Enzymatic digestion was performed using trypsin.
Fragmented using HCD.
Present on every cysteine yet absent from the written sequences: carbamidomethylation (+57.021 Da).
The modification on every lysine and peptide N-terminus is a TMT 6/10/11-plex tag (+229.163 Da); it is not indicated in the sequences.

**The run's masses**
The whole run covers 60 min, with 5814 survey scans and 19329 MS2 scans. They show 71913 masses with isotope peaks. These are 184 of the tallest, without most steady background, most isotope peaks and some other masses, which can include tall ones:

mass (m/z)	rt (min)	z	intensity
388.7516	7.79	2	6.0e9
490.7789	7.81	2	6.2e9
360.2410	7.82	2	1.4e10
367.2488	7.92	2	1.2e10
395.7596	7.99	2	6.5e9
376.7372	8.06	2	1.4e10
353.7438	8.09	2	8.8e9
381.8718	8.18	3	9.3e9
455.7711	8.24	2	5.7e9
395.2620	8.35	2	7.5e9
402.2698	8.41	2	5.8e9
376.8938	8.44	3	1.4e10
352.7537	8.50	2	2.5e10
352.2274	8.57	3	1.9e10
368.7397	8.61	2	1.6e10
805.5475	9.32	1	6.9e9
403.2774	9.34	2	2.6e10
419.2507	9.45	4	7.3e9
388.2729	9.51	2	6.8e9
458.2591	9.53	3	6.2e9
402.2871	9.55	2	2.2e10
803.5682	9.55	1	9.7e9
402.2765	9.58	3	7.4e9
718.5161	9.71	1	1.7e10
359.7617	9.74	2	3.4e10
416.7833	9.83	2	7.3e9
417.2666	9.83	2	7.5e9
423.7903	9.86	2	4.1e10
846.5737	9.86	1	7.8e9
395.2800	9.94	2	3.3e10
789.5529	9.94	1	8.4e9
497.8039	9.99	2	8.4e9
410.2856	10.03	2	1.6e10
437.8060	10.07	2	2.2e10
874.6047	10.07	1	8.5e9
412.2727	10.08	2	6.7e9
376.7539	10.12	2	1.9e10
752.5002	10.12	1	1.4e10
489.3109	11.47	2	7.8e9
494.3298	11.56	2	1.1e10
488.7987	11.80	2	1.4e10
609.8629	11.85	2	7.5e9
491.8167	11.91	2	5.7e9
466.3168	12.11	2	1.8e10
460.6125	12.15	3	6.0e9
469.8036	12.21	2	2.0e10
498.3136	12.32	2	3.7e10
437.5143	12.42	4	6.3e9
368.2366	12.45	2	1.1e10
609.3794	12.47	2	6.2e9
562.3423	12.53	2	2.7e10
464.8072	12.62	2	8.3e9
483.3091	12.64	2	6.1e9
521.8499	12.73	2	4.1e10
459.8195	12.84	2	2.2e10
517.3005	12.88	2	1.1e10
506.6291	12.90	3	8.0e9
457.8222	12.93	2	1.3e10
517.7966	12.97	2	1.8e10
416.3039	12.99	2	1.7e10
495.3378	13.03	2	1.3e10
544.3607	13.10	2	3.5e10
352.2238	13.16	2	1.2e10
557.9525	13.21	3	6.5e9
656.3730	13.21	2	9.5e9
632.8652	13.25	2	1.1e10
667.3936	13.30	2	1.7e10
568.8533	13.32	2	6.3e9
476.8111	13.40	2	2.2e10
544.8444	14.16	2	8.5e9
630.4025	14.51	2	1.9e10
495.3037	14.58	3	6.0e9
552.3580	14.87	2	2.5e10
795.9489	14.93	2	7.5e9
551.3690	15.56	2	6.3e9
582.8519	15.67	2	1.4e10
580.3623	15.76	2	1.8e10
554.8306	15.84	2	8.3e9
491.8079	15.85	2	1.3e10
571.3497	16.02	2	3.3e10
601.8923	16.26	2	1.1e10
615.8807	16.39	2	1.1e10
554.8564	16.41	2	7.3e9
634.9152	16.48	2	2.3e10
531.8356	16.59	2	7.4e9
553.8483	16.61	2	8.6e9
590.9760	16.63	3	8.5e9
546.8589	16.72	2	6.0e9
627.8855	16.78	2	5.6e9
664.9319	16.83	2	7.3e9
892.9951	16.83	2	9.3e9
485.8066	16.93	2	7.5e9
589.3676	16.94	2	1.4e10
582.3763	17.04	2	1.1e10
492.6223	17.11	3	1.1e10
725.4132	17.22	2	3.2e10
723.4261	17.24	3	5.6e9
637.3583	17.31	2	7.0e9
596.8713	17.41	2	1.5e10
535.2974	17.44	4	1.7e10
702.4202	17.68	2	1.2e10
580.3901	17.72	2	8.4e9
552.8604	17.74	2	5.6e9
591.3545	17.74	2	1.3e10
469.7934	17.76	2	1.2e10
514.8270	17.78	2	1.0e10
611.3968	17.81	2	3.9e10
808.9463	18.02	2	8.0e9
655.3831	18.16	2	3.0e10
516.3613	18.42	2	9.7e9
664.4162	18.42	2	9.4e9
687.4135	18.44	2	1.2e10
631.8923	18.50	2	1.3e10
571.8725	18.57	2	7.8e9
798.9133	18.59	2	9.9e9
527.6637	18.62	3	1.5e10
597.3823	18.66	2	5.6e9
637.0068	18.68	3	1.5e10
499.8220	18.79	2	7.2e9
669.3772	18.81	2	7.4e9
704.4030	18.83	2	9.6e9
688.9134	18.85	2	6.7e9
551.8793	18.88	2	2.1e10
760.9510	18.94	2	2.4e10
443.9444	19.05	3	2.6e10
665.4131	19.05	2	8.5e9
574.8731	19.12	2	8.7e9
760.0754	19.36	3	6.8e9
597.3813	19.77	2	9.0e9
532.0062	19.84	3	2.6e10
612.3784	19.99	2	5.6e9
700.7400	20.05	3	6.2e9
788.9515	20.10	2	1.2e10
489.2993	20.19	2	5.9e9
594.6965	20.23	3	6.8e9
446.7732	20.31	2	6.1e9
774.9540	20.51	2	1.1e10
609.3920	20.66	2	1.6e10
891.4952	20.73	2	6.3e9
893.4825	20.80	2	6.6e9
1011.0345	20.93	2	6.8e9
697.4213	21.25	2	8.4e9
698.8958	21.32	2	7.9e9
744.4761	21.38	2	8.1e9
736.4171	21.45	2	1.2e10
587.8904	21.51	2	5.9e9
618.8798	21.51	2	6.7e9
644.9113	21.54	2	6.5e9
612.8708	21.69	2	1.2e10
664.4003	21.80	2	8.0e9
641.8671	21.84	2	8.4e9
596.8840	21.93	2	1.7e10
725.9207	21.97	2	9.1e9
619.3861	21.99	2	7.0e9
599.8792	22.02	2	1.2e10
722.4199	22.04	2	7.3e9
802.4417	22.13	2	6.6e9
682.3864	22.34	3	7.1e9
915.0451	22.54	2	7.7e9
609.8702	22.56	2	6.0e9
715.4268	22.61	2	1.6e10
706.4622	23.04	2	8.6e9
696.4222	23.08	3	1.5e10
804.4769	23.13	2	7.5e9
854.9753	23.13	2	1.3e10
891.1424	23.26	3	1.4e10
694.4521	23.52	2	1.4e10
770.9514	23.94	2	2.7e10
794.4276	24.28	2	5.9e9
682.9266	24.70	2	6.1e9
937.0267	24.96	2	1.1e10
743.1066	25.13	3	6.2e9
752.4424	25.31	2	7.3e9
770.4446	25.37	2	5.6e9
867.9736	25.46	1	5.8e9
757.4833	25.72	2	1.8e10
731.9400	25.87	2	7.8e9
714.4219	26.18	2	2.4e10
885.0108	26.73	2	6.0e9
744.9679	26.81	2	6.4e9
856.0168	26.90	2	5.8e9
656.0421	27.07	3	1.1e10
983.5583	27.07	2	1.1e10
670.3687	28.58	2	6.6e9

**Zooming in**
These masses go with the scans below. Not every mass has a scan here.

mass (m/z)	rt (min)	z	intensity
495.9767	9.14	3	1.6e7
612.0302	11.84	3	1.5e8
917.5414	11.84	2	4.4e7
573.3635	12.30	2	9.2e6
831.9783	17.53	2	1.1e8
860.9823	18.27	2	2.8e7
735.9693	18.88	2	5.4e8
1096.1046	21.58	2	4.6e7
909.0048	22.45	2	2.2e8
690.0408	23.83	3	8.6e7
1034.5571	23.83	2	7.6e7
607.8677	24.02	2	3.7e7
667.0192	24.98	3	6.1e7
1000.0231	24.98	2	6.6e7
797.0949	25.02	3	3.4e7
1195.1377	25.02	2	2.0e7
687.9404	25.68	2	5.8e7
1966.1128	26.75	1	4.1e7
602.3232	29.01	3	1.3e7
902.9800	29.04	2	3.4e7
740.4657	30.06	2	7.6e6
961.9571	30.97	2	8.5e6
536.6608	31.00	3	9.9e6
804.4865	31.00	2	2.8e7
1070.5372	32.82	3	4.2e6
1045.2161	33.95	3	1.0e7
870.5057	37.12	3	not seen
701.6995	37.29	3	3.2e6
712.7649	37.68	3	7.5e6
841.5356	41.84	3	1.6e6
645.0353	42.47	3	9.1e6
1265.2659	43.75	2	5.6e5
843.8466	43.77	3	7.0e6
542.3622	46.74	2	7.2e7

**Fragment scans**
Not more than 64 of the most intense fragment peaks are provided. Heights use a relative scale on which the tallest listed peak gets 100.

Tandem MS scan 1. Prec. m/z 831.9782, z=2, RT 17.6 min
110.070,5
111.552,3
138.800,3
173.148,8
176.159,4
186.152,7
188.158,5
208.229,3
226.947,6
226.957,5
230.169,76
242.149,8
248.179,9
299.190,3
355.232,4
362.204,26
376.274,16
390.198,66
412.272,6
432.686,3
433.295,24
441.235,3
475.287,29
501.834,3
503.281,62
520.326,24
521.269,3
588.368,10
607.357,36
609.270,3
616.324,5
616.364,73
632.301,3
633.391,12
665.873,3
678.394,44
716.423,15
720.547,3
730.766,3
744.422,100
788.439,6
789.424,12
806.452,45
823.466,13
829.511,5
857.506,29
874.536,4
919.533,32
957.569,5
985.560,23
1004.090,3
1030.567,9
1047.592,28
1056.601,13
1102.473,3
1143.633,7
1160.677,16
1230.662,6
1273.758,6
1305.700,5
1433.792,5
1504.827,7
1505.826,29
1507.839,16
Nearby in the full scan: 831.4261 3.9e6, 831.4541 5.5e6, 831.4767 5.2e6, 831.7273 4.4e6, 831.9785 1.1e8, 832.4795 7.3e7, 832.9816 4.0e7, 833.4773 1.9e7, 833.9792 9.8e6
Rank 1: CLLQIQASSGK
Confidence in the match: 0.99
Fragment ions:
b4	744.422
whole tag	230.169
b3	616.364
b1	390.198
b2	503.281
y6	806.452
y5	678.394
y4	607.357
y7	919.533
a2	475.287
b5	857.506
y8	1047.592
a1	362.204
y3	520.326
y2	433.295
b6	985.560
y9	1160.677
y1	376.274
a4	716.423
prec-NH3++	823.466
b7	1056.601
y6-NH3	789.424
a3	588.368
y8-NH3	1030.567
internal LQ	242.149
b8	1143.633
y6-H2O	788.439
y10	1273.758
b9	1230.662
a6	957.569
a5	829.511
internal LLQ	355.232

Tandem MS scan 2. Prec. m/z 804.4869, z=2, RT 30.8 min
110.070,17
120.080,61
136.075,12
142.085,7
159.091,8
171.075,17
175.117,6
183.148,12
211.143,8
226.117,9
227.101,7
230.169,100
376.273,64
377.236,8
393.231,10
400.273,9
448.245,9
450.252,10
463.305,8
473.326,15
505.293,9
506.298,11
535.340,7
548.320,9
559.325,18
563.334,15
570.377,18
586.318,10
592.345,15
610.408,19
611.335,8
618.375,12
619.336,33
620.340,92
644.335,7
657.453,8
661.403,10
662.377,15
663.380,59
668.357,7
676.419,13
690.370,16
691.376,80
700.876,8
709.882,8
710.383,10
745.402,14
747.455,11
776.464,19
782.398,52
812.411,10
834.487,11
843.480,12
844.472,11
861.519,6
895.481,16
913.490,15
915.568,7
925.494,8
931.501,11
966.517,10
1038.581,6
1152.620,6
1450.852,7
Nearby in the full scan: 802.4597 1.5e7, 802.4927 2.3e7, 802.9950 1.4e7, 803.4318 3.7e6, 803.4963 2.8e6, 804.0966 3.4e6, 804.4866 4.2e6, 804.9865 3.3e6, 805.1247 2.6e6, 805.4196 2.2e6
Rank 1: YGLLASILGDK
Confidence in the match: 0.99
Fragment ions:
whole tag	230.169
y1	376.273
b3	563.334
b4	676.419
imm Y	136.075
b5	747.455
b6	834.487
y4	661.403
b1	393.231
b2	450.252
y3	548.320
a3	535.340
y6	861.519

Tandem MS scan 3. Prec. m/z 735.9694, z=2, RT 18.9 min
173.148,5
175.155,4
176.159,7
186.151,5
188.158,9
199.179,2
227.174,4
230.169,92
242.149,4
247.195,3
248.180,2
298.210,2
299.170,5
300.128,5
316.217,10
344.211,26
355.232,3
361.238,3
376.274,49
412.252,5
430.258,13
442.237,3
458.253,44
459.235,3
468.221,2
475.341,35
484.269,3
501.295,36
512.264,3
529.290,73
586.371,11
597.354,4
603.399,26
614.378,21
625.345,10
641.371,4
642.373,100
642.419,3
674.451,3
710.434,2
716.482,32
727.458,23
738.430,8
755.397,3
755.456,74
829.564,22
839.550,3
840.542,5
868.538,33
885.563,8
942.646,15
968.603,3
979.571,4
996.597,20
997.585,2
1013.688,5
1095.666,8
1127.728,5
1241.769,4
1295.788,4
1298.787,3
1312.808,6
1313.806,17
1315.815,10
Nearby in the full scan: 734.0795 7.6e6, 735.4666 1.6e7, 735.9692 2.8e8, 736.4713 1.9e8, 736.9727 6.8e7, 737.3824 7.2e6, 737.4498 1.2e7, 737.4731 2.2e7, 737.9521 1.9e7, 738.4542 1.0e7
Rank 1: NNALLLQVK
Confidence in the match: 0.99
Fragment ions:
b4	642.373
whole tag	230.169
b5	755.456
b3	529.290
y1	376.274
b2	458.253
a3	501.295
y2	475.341
b6	868.538
y4	716.482
b1	344.211
y3	603.399
prec-NH3++	727.458
y5	829.564
a4	614.378
b7	996.597
y6	942.646
a2	430.258
y3-NH3	586.371
a1	316.217
b4-NH3	625.345
b8	1095.666
b5-NH3	738.430
internal NAL	299.170
y7	1013.688
y8	1127.728
a6	840.542
internal NALL	412.252
internal LQ	242.149
internal LL	227.174
b7-NH3	979.571
internal LLQ	355.232
b3-NH3	512.264
a7	968.603
internal ALL	298.210
internal LL-CO	199.179

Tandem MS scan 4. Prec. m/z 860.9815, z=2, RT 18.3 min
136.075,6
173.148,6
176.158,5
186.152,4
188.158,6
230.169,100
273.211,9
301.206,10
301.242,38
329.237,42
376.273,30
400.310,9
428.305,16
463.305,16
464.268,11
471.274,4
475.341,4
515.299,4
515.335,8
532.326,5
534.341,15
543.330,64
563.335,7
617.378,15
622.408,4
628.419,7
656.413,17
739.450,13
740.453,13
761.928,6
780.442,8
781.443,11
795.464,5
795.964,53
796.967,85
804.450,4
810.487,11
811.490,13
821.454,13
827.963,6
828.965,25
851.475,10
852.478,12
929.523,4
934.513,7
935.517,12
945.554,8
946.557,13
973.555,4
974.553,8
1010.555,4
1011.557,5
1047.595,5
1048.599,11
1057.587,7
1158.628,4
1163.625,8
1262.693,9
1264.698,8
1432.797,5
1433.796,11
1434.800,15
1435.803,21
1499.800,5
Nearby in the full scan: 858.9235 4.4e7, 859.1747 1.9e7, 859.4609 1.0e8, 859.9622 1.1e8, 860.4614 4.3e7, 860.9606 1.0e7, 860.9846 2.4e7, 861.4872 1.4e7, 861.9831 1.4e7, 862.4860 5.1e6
Rank 1: AYVTQSGYFVK
Confidence in the match: 0.90
Fragment ions:
whole tag	230.169
y1	376.273
b2	464.268
b1	301.206
a1	273.211
y7	1057.587
b3	563.335
imm Y	136.075
y8	1158.628
y6	929.523
y3	622.408
y2	475.341

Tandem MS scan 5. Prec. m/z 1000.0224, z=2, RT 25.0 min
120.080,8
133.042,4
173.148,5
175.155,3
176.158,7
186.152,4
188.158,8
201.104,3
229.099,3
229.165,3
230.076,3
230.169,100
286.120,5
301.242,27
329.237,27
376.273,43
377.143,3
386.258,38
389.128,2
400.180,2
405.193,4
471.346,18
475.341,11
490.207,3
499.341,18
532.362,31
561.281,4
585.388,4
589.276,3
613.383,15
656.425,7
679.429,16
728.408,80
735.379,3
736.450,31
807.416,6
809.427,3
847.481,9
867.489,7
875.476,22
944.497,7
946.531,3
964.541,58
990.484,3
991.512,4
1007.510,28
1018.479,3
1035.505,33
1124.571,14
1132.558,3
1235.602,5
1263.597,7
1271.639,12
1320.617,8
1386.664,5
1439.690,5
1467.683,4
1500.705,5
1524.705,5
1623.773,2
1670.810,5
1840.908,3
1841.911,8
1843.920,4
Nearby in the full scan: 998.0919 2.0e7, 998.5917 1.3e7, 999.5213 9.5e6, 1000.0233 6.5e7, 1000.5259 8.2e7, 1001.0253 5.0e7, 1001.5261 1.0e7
Rank 1: VGINDFCPMGFGVK
Confidence in the match: 0.99
Fragment ions:
whole tag	230.169
b5	728.408
y7	964.541
y1	376.273
b2	386.258
b7	1035.505
y3	532.362
y5	736.450
a7	1007.510
a1	301.242
b1	329.237
b6	875.476
b3	499.341
a3	471.346
y4	679.429
b4	613.383
y8	1124.571
y9	1271.639
y2	475.341
a6	847.481
imm F	120.080
b10	1320.617
y6	867.489
b9	1263.597
y13	1670.810
a9	1235.602
a11	1439.690
y11	1500.705
b12	1524.705
y10	1386.664
internal PMG	286.120
b11	1467.683
prec-NH3++	991.512
a4	585.388
imm C(cam)	133.042
internal ND	230.076
internal PMGFGV	589.276
internal NDF	377.143
b8	1132.558
b7-NH3	1018.479
internal PM	229.099
internal PMGFG	490.207
internal PM-CO	201.104
b13	1623.773
internal CPM	389.128
internal GIND	400.180

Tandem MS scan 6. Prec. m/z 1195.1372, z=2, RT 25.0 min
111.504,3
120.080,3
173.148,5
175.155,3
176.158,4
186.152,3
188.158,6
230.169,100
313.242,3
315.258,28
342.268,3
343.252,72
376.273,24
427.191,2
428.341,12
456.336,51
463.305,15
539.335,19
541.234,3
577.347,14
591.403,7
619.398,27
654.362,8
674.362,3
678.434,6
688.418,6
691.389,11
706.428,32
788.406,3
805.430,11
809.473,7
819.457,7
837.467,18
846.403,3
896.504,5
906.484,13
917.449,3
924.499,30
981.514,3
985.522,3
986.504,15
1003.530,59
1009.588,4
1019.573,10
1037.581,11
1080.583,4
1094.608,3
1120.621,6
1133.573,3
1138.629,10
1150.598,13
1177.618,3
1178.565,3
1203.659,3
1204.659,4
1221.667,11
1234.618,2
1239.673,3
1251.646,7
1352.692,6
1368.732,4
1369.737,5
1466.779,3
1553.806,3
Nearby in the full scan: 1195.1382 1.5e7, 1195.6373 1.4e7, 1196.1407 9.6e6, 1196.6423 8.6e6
Rank 1: LIYSMSLTTFPTNNNSK
Confidence in the match: 0.99
Fragment ions:
whole tag	230.169
b1	343.252
y7	1003.530
b2	456.336
b4	706.428
b6	924.499
a1	315.258
b3	619.398
y1	376.273
b5	837.467
y2	463.305
y7-NH3	986.504
y3	577.347
y8	1150.598
y6	906.484
a2	428.341
y5	805.430
y4	691.389
b9-H2O	1221.667
b7	1037.581
b8	1138.629
b7-H2O	1019.573
a3	591.403
b5-H2O	819.457
y9	1251.646
a5	809.473
b4-H2O	688.418
y10	1352.692
b8-H2O	1120.621
a4	678.434
a6	896.504
b10-H2O 13C	1369.737
b10-H2O	1368.732
a7	1009.588
y5-NH3	788.406
y8-NH3	1133.573
b9	1239.673
y7-H2O	985.522
imm F	120.080
y4-NH3	674.362
internal PTNNN	541.234
internal PTNN	427.191
y9-NH3	1234.618

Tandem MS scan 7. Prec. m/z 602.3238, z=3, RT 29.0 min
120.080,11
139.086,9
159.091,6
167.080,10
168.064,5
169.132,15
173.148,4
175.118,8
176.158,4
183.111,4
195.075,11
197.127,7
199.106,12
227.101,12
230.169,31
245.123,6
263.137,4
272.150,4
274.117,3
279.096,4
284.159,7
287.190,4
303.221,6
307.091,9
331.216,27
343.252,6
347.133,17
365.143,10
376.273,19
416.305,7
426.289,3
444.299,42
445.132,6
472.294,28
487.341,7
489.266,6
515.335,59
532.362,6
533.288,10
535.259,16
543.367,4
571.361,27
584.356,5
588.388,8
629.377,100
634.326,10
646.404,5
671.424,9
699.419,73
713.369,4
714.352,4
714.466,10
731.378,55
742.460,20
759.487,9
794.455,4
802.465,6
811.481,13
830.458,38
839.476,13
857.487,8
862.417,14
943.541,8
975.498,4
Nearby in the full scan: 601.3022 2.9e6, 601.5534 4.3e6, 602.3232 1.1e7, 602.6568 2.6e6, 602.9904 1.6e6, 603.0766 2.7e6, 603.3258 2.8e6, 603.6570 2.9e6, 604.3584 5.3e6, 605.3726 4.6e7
Rank 1: LEVQMLMPVSWSR
Confidence in the match: 0.99
Fragment ions:
b4	699.419
y6	731.378
a2	444.299
b5	830.458
whole tag	230.169
b2	472.294
b3	571.361
y4	535.259
y7	862.417
y5	634.326
a4	671.424
b6	943.541
y1	175.118
internal PVS	284.159
a5	802.465
imm W	159.091
b1	343.252
y2-NH3	245.123
y8	975.498
y6-H2O	713.369
a3	543.367
y6-NH3	714.352

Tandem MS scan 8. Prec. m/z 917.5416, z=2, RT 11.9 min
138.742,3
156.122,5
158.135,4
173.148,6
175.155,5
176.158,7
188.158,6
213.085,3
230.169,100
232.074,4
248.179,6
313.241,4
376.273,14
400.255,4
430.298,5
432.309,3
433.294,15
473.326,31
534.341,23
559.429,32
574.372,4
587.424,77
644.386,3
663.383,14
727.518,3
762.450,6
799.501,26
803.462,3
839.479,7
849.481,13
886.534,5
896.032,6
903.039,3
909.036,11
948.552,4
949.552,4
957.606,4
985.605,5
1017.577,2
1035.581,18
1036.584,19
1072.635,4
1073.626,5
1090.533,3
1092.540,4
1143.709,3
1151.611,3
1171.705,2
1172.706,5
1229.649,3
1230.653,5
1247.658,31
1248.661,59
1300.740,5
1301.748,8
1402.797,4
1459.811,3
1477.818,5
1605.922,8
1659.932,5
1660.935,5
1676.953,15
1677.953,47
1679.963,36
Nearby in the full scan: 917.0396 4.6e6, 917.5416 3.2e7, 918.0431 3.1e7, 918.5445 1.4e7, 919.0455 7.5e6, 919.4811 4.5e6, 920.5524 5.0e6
Rank 1: KPDSVSVETGK
Confidence in the match: 0.99
Fragment ions:
whole tag	230.169
b1	587.424
a1	559.429
y10	1247.658
b3	799.501
y3	534.341
y8 13C	1036.584
y8	1035.581
y2	433.294
y1	376.273
y4	663.383
y6	849.481
prec-NH3++	909.036
b8 13C	1301.748
y5	762.450
b4	886.534
b8	1300.740
b5	985.605
a5	957.606
b6	1072.635
y7 13C	949.552
y7	948.552
a7	1143.709
y10-H2O	1229.649
internal PD	213.085
y8-H2O	1017.577
b7	1171.705

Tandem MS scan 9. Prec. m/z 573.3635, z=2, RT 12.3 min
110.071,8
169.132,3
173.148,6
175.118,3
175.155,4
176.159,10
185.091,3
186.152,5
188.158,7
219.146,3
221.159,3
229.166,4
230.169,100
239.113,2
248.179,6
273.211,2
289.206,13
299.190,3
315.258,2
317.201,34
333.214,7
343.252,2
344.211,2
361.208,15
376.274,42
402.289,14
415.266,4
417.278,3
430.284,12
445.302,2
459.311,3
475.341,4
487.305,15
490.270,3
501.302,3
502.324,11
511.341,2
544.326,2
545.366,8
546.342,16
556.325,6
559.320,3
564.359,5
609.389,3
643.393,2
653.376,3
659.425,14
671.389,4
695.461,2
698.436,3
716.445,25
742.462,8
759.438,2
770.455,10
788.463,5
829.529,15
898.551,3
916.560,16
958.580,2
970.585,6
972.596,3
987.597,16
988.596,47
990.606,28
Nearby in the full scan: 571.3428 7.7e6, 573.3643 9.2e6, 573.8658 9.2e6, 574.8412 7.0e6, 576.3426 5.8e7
Rank 1: SIGSPVK
Confidence in the match: 0.95
Fragment ions:
whole tag	230.169
y1	376.274
b1	317.201
y5	716.445
y6	829.529
b3	487.305
a2	402.289
y4	659.425
a1	289.206
b2	430.284
b6	770.455
a6	742.462
b4-H2O	556.325
prec-H2O++	564.359
y6++	415.266
y2	475.341
b5	671.389
a3	459.311
b5-H2O	653.376
y5-H2O	698.436
a5	643.393

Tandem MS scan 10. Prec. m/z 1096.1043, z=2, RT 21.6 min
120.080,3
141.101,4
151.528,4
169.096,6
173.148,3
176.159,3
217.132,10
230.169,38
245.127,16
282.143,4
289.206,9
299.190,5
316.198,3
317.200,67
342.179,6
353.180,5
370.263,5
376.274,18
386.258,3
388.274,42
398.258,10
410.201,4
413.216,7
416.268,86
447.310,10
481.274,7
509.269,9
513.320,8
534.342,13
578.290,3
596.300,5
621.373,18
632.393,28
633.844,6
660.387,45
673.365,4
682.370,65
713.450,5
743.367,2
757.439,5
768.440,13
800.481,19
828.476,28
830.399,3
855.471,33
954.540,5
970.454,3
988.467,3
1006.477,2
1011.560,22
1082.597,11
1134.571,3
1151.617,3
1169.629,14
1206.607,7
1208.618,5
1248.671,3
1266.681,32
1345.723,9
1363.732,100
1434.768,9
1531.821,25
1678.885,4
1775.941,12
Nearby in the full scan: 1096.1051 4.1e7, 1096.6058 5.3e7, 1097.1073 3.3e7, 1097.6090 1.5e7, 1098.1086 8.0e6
Rank 1: SVPFPAPPSAGVSFSSAK
Confidence in the match: 0.99
Fragment ions:
y12	1363.732
b2	416.268
b1	317.200
y12++	682.370
b4	660.387
a2	388.274
whole tag	230.169
y6	855.471
y11	1266.681
b6	828.476
a4	632.393
y14	1531.821
y8	1011.560
a6	800.481
y1	376.274
y4	621.373
internal PF	245.127
y10	1169.629
y5	768.440
y3	534.342
y16	1775.941
y9	1082.597
y2	447.310
internal PF-CO	217.132
b2-H2O	398.258
internal PPSAGV	509.269
a1	289.206
y12-H2O	1345.723
y13	1434.768
b3	513.320
internal PFPA	413.216
internal PA	169.096
internal PFP	342.179
y11++	633.844
y7	954.540
b5	757.439
internal APPS	353.180
y12-H2O++	673.365
y15	1678.885
internal PA-CO	141.101
internal PPS	282.143
internal PPSAG	410.201
y11-H2O	1248.671
imm F	120.080
y10-H2O	1151.617

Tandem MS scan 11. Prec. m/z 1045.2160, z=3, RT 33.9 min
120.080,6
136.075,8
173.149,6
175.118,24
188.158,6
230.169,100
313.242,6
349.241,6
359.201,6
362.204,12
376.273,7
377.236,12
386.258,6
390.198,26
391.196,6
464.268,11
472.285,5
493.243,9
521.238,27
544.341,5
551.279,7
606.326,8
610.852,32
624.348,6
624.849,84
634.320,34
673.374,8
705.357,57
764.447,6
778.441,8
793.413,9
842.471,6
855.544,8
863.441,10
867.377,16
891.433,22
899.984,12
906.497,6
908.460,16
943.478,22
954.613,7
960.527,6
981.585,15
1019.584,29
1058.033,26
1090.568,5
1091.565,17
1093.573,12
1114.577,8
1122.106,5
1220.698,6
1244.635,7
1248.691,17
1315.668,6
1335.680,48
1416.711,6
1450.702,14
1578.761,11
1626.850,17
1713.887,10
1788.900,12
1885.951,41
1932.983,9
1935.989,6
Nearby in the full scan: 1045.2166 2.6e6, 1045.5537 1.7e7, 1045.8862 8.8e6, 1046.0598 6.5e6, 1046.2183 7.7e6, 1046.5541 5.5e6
Rank 1: CMLAWKPPLQDGGSDIINYIVER
Confidence in the match: 0.99
Fragment ions:
whole tag	230.169
b6++	624.849
b4	705.357
y12	1335.680
y17	1885.951
b3	634.320
y8	1019.584
b2	521.238
b15++	1058.033
b1	390.198
y1	175.118
y17++	943.478
b5	891.433
b6	1248.691
y13	1450.702
y16	1788.900
a1	362.204
b11++	899.984
y14	1578.761
a5	863.441
y6	793.413
a2	493.243
b16++	1114.577
b9++	778.441
a3	606.326
imm Y	136.075
b7++	673.374
internal PPLQD	551.279
b10++	842.471
y7	906.497
a6	1220.698
internal INY	391.196
y18++	1122.106
internal WK	544.341

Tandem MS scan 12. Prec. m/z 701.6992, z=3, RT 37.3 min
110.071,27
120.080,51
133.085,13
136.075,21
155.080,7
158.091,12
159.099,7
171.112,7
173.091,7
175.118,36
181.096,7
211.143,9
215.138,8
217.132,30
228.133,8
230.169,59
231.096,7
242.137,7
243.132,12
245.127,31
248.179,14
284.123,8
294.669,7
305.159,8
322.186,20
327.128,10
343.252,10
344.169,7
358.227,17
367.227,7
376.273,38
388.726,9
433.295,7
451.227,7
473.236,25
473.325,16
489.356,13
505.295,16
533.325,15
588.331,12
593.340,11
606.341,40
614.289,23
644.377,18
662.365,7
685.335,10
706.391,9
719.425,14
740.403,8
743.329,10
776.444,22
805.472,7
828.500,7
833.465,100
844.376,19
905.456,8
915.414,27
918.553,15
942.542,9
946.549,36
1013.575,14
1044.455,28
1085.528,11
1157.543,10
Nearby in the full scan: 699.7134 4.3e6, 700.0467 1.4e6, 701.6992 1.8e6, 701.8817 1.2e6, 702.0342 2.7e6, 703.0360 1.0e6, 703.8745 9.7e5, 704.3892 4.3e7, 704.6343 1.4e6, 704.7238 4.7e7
Rank 1: QFTIGGLLEATEYEFR
Confidence in the match: 0.99
Fragment ions:
b6	833.465
whole tag	230.169
imm F	120.080
b3	606.341
b7	946.549
y1	175.118
y8	1044.455
y7	915.414
y4	614.289
b5	776.444
imm Y	136.075
y2	322.186
y6	844.376
b1	358.227
b2	505.295
a7	918.553
b4	719.425
y1-NH3	158.091
b3-H2O	588.331
internal LE	243.132
y5	743.329
y9	1157.543
internal IGG	228.133
y2-NH3	305.159
internal TI	215.138
internal AT	173.091
internal TE	231.096
internal AT-H2O	155.080
a6	805.472
y3	451.227
internal IG	171.112

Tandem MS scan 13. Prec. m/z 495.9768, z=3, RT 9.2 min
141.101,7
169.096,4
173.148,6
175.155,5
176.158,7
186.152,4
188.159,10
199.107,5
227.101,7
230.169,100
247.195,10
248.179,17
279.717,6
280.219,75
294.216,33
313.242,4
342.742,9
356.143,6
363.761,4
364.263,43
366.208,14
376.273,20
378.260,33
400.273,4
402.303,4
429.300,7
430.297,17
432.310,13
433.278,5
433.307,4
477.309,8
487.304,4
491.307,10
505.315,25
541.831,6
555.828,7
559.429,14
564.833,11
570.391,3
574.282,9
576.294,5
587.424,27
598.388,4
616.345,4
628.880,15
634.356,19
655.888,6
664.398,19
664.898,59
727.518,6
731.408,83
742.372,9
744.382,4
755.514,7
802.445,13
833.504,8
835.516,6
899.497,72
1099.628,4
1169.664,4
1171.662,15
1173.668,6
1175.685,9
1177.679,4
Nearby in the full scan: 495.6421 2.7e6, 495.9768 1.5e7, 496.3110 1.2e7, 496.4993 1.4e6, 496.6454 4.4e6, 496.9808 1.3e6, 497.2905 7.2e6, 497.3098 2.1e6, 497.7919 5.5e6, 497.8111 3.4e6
Rank 1: KPAPEEK
Confidence in the match: 0.99
Fragment ions:
whole tag	230.169
y4	731.408
y6	899.497
b3++	378.260
b1++	294.216
b1	587.424
y2	505.315
y1	376.273
y3	634.356
y4++	366.208
a1	559.429
y5	802.445
b5++	491.307
b2++	342.742
internal PE	227.101
b6++	555.828
internal PA-CO	141.101
b3	755.514
a3	727.518
internal PEE	356.143
internal PE-CO	199.107
y3-H2O	616.345
internal PA	169.096
y2-H2O	487.304

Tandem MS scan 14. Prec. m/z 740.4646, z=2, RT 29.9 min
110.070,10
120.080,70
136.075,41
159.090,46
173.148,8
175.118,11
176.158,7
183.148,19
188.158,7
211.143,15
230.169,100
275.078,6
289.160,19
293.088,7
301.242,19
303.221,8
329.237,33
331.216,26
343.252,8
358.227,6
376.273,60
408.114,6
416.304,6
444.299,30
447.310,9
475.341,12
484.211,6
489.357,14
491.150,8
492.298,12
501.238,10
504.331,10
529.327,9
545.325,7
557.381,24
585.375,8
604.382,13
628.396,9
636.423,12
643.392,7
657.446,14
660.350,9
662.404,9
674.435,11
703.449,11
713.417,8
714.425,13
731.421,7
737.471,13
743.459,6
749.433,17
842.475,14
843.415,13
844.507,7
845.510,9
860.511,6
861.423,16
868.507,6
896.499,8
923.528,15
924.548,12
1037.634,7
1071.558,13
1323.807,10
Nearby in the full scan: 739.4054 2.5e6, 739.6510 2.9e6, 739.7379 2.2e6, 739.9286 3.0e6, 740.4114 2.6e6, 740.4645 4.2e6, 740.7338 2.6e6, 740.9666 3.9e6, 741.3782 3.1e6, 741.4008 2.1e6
Rank 1: TLLWTFIK
Confidence in the match: 0.99
Fragment ions:
whole tag	230.169
imm F	120.080
y1	376.273
imm W	159.090
b2	444.299
b1	331.216
b3	557.381
y2	489.357
y4	737.471
y3	636.423
a1	303.221
b5	844.507
b4	743.459
a2	416.304
Further peaks fit a co-eluting peptide: VYIGSFWSQPLLVPDNR (3+), giving y1 175.118, y2 289.160, b2 492.298, y4 501.238, b4 662.404, b5 749.433, b6 896.499, y8 923.528

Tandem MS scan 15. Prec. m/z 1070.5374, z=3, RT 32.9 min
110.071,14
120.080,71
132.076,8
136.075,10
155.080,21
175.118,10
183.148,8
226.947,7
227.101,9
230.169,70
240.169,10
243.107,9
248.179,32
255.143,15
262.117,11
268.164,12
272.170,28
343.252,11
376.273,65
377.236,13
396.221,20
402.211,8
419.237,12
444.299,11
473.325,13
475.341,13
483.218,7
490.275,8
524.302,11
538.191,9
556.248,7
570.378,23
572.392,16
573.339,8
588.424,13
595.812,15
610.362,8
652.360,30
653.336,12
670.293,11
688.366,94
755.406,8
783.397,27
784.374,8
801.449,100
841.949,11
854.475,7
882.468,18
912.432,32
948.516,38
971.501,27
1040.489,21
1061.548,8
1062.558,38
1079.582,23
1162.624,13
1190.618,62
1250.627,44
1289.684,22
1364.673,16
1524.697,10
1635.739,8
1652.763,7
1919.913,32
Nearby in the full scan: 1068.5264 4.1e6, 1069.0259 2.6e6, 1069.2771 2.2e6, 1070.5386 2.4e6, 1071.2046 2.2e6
Rank 1: LTEDLFNQVPGIQCNPLQGAMYAFPR as its M+1 isotope
Confidence in the match: 0.99
Fragment ions:
b5	801.449
b4	688.366
imm F	120.080
whole tag	230.169
b8	1190.618
y11	1250.627
b7	1062.558
b6	948.516
y8	912.432
y17	1919.913
y2	272.170
b9	1289.684
y9	1040.489
internal PG	155.080
internal PGIQ	396.221
y12	1364.673
y2-NH3	255.143
a8	1162.624
y3	419.237
internal PGI	268.164
y5	653.336
internal PGIQCN	670.293
internal FN	262.117
b1	343.252
b2	444.299
y13	1524.697
imm Y	136.075
y1	175.118
internal NQ	243.107
y6	784.374
y3-NH3	402.211
b3	573.339
y4	490.275
y14-NH3	1635.739
internal PGIQC	556.248
y14	1652.763

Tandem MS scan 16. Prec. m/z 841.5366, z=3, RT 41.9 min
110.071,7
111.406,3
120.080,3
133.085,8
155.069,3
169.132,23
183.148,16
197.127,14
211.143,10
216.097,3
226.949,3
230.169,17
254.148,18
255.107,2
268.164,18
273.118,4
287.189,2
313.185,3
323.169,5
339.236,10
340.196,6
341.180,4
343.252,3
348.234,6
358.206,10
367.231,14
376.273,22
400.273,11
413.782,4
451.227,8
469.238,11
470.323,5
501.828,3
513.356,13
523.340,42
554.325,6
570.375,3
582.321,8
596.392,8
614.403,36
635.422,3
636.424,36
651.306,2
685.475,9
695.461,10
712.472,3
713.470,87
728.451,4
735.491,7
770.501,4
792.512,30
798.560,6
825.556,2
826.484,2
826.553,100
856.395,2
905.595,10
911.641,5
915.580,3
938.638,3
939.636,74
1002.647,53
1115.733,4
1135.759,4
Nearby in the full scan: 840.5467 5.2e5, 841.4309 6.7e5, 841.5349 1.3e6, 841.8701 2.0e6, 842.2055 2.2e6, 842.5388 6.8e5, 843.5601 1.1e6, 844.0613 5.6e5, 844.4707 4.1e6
Rank 1: GILTVIIPVGSQLPLGVIFK
Confidence in the match: 0.99
Fragment ions:
b6	826.553
b5	713.470
b7	939.636
y7	1002.647
y2	523.340
y3	636.424
b4	614.403
y5	792.512
internal PV-CO	169.132
y1	376.273
internal PVG	254.148
internal PLG	268.164
whole tag	230.169
internal IP-CO	183.148
internal IPVG	367.231
internal PV	197.127
b3	513.356
internal PVGSQ	469.238
b2	400.273
b5-H2O	695.461
internal IP	211.143
y6	905.595
a5	685.475
internal PVGSQL	582.321
b4-H2O	596.392
y4	735.491
a6	798.560
a7	911.641
y8	1115.733
internal PVGS	341.180
internal GSQ	273.118
b9	1135.759
imm F	120.080
y7++	501.828
internal SQ	216.097
internal GSQ-H2O	255.107
b1	287.189

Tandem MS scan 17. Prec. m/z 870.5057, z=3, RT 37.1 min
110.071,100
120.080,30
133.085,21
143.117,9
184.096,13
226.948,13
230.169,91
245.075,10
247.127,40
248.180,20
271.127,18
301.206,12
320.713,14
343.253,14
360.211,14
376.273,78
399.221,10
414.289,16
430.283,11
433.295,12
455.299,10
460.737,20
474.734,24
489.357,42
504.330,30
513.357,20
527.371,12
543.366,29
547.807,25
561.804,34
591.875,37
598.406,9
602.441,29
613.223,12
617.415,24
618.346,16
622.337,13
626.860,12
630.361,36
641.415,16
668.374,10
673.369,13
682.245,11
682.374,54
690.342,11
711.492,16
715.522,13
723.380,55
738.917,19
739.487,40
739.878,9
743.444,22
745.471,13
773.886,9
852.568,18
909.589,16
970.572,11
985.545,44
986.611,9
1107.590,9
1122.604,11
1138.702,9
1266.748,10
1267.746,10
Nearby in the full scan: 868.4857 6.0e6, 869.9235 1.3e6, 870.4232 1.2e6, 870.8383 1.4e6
Rank 1: ALVQTQDHLQLFLQQLAGK
Confidence in the match: 0.99
Fragment ions:
imm H	110.071
whole tag	230.169
y1	376.273
b10++	682.374
b7	985.545
b8++	561.804
y3	504.330
imm F	120.080
y4	617.415
b3	513.357
b11++	738.917
b4	641.415
b2	414.289
b9++	618.346
b10-H2O++	673.369
y5	745.471
y2	433.295
b1	301.206
b8	1122.604
y7	986.611

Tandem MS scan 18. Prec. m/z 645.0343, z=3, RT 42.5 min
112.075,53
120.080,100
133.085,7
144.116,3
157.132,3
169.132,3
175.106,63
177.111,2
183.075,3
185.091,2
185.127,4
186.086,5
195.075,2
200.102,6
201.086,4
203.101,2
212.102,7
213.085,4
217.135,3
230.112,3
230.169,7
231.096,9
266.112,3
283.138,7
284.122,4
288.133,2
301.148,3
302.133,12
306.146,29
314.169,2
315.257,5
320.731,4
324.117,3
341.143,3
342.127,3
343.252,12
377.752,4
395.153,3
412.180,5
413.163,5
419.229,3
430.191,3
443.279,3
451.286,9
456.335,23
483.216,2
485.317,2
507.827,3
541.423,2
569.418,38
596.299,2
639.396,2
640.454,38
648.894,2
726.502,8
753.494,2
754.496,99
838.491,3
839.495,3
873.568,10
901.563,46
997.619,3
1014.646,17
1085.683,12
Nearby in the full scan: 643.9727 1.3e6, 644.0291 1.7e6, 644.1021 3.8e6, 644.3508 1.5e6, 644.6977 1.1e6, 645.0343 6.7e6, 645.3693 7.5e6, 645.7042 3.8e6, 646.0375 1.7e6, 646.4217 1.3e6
Rank 1: ILLANFLAQTEALMR
Confidence in the match: 0.35
Alternatives: NVPVAAGFLGGFLLGLAS as its M+1 isotope [0.05]
The evidence is split between these peptides.
Fragment ions (first sequence):
imm F	120.080
b5	754.496
b6	901.563
b4	640.454
b3	569.418
b2	456.335
b7	1014.646
b1	343.252
b8	1085.683
internal TEA	302.133
a6	873.568
internal TE	231.096
a5	726.502
whole tag	230.169
internal QT-H2O	212.102
internal AQT-H2O	283.138
internal AQ	200.102
a1	315.257
internal AN	186.086
internal TE-H2O	213.085
internal LA	185.127
internal EA	201.086
internal TEA-H2O	284.122
internal AQTE	430.191
internal QT	230.112
internal EA-H2O	183.075
internal AQT	301.148
b7-NH3	997.619
internal LA-CO	157.132
a3	541.423
internal TE-CO	203.101
internal EAL	314.169

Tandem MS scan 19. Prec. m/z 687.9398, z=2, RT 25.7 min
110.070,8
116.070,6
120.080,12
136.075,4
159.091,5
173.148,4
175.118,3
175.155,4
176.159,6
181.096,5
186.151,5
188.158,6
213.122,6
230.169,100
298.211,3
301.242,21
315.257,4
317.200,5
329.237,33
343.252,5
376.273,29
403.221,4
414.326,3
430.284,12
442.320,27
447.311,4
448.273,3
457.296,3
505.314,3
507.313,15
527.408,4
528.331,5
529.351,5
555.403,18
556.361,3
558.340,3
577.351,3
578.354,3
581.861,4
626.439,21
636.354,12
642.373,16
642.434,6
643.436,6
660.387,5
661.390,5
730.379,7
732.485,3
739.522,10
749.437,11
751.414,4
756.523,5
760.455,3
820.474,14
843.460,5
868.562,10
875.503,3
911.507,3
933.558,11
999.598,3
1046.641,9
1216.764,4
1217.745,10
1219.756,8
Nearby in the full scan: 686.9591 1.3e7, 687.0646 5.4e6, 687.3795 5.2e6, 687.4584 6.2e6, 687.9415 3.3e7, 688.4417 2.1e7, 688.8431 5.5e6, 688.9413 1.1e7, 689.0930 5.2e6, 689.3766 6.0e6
Rank 1: VLLALEMK
Confidence in the match: 0.99
Fragment ions:
whole tag	230.169
b1	329.237
y1	376.273
b2	442.320
a1	301.242
b4	626.439
b3	555.403
y2	507.313
y5	820.474
y3	636.354
y4	749.437
y6	933.558
b6	868.562
b5	739.522
y7	1046.641
a3	527.408
a2	414.326
internal LLA	298.211
b7	999.598

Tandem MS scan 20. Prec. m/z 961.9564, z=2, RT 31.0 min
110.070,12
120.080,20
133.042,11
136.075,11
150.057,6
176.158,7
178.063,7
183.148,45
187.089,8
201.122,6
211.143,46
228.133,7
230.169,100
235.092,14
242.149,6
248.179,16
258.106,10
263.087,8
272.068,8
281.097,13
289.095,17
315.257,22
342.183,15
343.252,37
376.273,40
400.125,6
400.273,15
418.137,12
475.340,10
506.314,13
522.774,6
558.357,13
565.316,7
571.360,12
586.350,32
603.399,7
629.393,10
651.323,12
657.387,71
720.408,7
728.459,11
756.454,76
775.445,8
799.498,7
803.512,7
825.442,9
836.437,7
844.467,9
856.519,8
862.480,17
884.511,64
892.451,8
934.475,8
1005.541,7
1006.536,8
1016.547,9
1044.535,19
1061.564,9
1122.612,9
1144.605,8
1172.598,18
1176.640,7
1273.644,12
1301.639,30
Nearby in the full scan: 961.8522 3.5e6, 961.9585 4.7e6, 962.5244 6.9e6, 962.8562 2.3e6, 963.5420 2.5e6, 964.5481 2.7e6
Rank 1: LGWAVQCQEPLMMM
Confidence in the match: 0.99
Fragment ions:
whole tag	230.169
b5	756.454
b4	657.387
b6	884.511
b1	343.252
b3	586.350
b9	1301.639
a1	315.257
b7	1044.535
b8	1172.598
b2	400.273
internal PLM	342.183
y2	281.097
a3	558.357
a9	1273.644
internal CQE	418.137
imm C(cam)	133.042
a5	728.459
a4	629.393
a7	1016.547
a8	1144.605
y2-H2O	263.087
a6	856.519
y1	150.057
internal CQE-H2O	400.125

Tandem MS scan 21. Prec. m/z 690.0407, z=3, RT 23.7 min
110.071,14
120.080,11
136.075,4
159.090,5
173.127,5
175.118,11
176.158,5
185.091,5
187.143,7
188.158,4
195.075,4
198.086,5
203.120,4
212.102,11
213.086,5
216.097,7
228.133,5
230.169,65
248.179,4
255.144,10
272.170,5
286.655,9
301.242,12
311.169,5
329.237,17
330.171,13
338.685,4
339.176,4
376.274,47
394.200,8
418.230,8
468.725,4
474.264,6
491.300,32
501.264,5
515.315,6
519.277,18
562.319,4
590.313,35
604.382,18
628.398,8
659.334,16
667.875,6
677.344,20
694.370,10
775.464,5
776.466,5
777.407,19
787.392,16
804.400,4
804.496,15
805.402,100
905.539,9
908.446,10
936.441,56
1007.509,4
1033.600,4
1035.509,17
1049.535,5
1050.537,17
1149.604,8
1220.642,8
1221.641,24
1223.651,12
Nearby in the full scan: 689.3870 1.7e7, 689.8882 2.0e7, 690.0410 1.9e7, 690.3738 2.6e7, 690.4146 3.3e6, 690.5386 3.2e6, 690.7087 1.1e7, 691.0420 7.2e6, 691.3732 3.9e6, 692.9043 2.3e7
Rank 1: GMTASQMVQTLSLDK
Confidence in the match: 0.99
Fragment ions:
b6	805.402
whole tag	230.169
b7	936.441
y1	376.274
b4	590.313
y2	491.300
b5	677.344
a6	777.407
b3	519.277
y3	604.382
b8	1035.509
b5-H2O	659.334
b6-H2O	787.392
y5	804.496
a7	908.446
y6	905.539
b2	418.230
internal SQ	216.097
internal VQ	228.133
b3-H2O	501.264
internal SQ-H2O	198.086
a8	1007.509
y7	1033.600
a4	562.319

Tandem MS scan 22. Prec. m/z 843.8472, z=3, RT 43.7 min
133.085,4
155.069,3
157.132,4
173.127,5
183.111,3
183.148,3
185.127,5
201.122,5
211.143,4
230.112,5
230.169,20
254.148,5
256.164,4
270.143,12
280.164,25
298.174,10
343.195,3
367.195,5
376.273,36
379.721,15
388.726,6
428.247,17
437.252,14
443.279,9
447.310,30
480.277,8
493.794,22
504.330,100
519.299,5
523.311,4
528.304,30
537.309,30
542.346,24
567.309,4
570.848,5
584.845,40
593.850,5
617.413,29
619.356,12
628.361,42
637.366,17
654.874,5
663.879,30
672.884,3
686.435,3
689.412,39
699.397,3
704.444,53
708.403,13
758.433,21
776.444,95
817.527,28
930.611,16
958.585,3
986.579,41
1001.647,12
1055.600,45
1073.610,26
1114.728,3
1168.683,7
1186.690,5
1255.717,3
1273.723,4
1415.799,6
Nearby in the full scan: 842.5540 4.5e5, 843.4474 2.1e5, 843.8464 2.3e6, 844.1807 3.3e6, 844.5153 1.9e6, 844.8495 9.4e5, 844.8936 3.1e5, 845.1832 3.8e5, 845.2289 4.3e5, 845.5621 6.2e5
Rank 1: NVVFSPLSISAALAILSLGAK
Confidence in the match: 0.99
Fragment ions:
y3	504.330
b5	776.444
y5	704.444
b8-H2O	1055.600
b7	986.579
b4	689.412
y1	376.273
y2	447.310
y4	617.413
y6	817.527
b8	1073.610
internal SPL-H2O	280.164
b3	542.346
b5-H2O	758.433
whole tag	230.169
y7	930.611
y8	1001.647
internal SPL	298.174
b2	443.279
b9-H2O	1168.683
b12	1415.799
b9	1186.690
internal AL	185.127
internal LS-CO	173.127
internal SAA	230.112
internal LS	201.122
internal PL	211.143
internal AAL	256.164
internal AL-CO	157.132
b10	1273.723
a7	958.585
internal PL-CO	183.148
y9	1114.728
internal ISAA	343.195
b10-H2O	1255.717
internal LS-H2O	183.111
y5-H2O	686.435

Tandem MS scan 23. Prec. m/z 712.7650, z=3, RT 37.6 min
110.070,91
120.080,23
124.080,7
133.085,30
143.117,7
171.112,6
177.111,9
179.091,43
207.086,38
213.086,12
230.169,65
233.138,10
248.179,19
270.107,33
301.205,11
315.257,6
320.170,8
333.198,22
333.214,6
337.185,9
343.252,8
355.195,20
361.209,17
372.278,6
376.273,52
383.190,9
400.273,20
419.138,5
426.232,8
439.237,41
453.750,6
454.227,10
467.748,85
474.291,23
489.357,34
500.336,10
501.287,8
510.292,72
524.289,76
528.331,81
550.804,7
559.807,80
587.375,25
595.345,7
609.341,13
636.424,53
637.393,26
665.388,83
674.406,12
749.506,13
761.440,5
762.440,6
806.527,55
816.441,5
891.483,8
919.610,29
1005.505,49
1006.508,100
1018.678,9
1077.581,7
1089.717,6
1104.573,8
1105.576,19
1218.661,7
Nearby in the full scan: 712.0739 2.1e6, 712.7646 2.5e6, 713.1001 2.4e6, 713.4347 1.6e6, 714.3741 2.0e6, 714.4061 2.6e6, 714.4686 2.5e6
Rank 1: AVQHPDGLAVLGIFLK
Confidence in the match: 0.99
Fragment ions:
imm H	110.070
b7++	467.748
b4	665.388
b3	528.331
b9++	559.807
b8++	524.289
whole tag	230.169
y5	806.527
y3	636.424
y1	376.273
b6++	439.237
y2	489.357
internal PDG	270.107
y6	919.610
a4	637.393
imm F	120.080
b4++	333.198
b2	400.273
b10++	609.341
y4	749.506
internal PD	213.086
b1	301.205
internal PDGLA	454.227
a3	500.336
y7	1018.678
internal PDGL	383.190
b9-H2O++	550.804
internal GL-CO	143.117
internal GL	171.112
y8	1089.717
a2	372.278
b5	762.440

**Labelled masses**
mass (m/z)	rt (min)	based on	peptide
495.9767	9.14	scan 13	KPAPEEK
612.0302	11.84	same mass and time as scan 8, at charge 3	KPDSVSVETGK
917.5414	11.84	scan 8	KPDSVSVETGK
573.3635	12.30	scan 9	SIGSPVK
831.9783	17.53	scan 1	CLLQIQASSGK
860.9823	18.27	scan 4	AYVTQSGYFVK
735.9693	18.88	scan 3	NNALLLQVK
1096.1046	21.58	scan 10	SVPFPAPPSAGVSFSSAK
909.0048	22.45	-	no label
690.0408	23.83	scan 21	GMTASQMVQTLSLDK
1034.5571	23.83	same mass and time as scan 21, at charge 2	GMTASQMVQTLSLDK
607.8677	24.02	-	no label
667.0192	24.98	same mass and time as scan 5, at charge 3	VGINDFCPMGFGVK
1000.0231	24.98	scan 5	VGINDFCPMGFGVK
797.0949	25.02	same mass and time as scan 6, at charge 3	LIYSMSLTTFPTNNNSK
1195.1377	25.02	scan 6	LIYSMSLTTFPTNNNSK
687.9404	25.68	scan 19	VLLALEMK
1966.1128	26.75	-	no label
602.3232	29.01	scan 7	LEVQMLMPVSWSR
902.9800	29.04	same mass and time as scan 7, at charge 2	LEVQMLMPVSWSR
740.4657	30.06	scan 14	TLLWTFIK
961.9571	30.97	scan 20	LGWAVQCQEPLMMM
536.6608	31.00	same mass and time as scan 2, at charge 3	YGLLASILGDK
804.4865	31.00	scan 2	YGLLASILGDK
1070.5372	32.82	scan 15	LTEDLFNQVPGIQCNPLQGAMYAFPR as its M+1 isotope
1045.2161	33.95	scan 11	CMLAWKPPLQDGGSDIINYIVER
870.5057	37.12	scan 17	ALVQTQDHLQLFLQQLAGK
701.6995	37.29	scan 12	QFTIGGLLEATEYEFR
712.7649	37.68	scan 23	AVQHPDGLAVLGIFLK
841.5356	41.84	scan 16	GILTVIIPVGSQLPLGVIFK
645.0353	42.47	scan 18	ILLANFLAQTEALMR (only a guess)
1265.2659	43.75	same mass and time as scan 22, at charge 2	NVVFSPLSISAALAILSLGAK
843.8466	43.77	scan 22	NVVFSPLSISAALAILSLGAK
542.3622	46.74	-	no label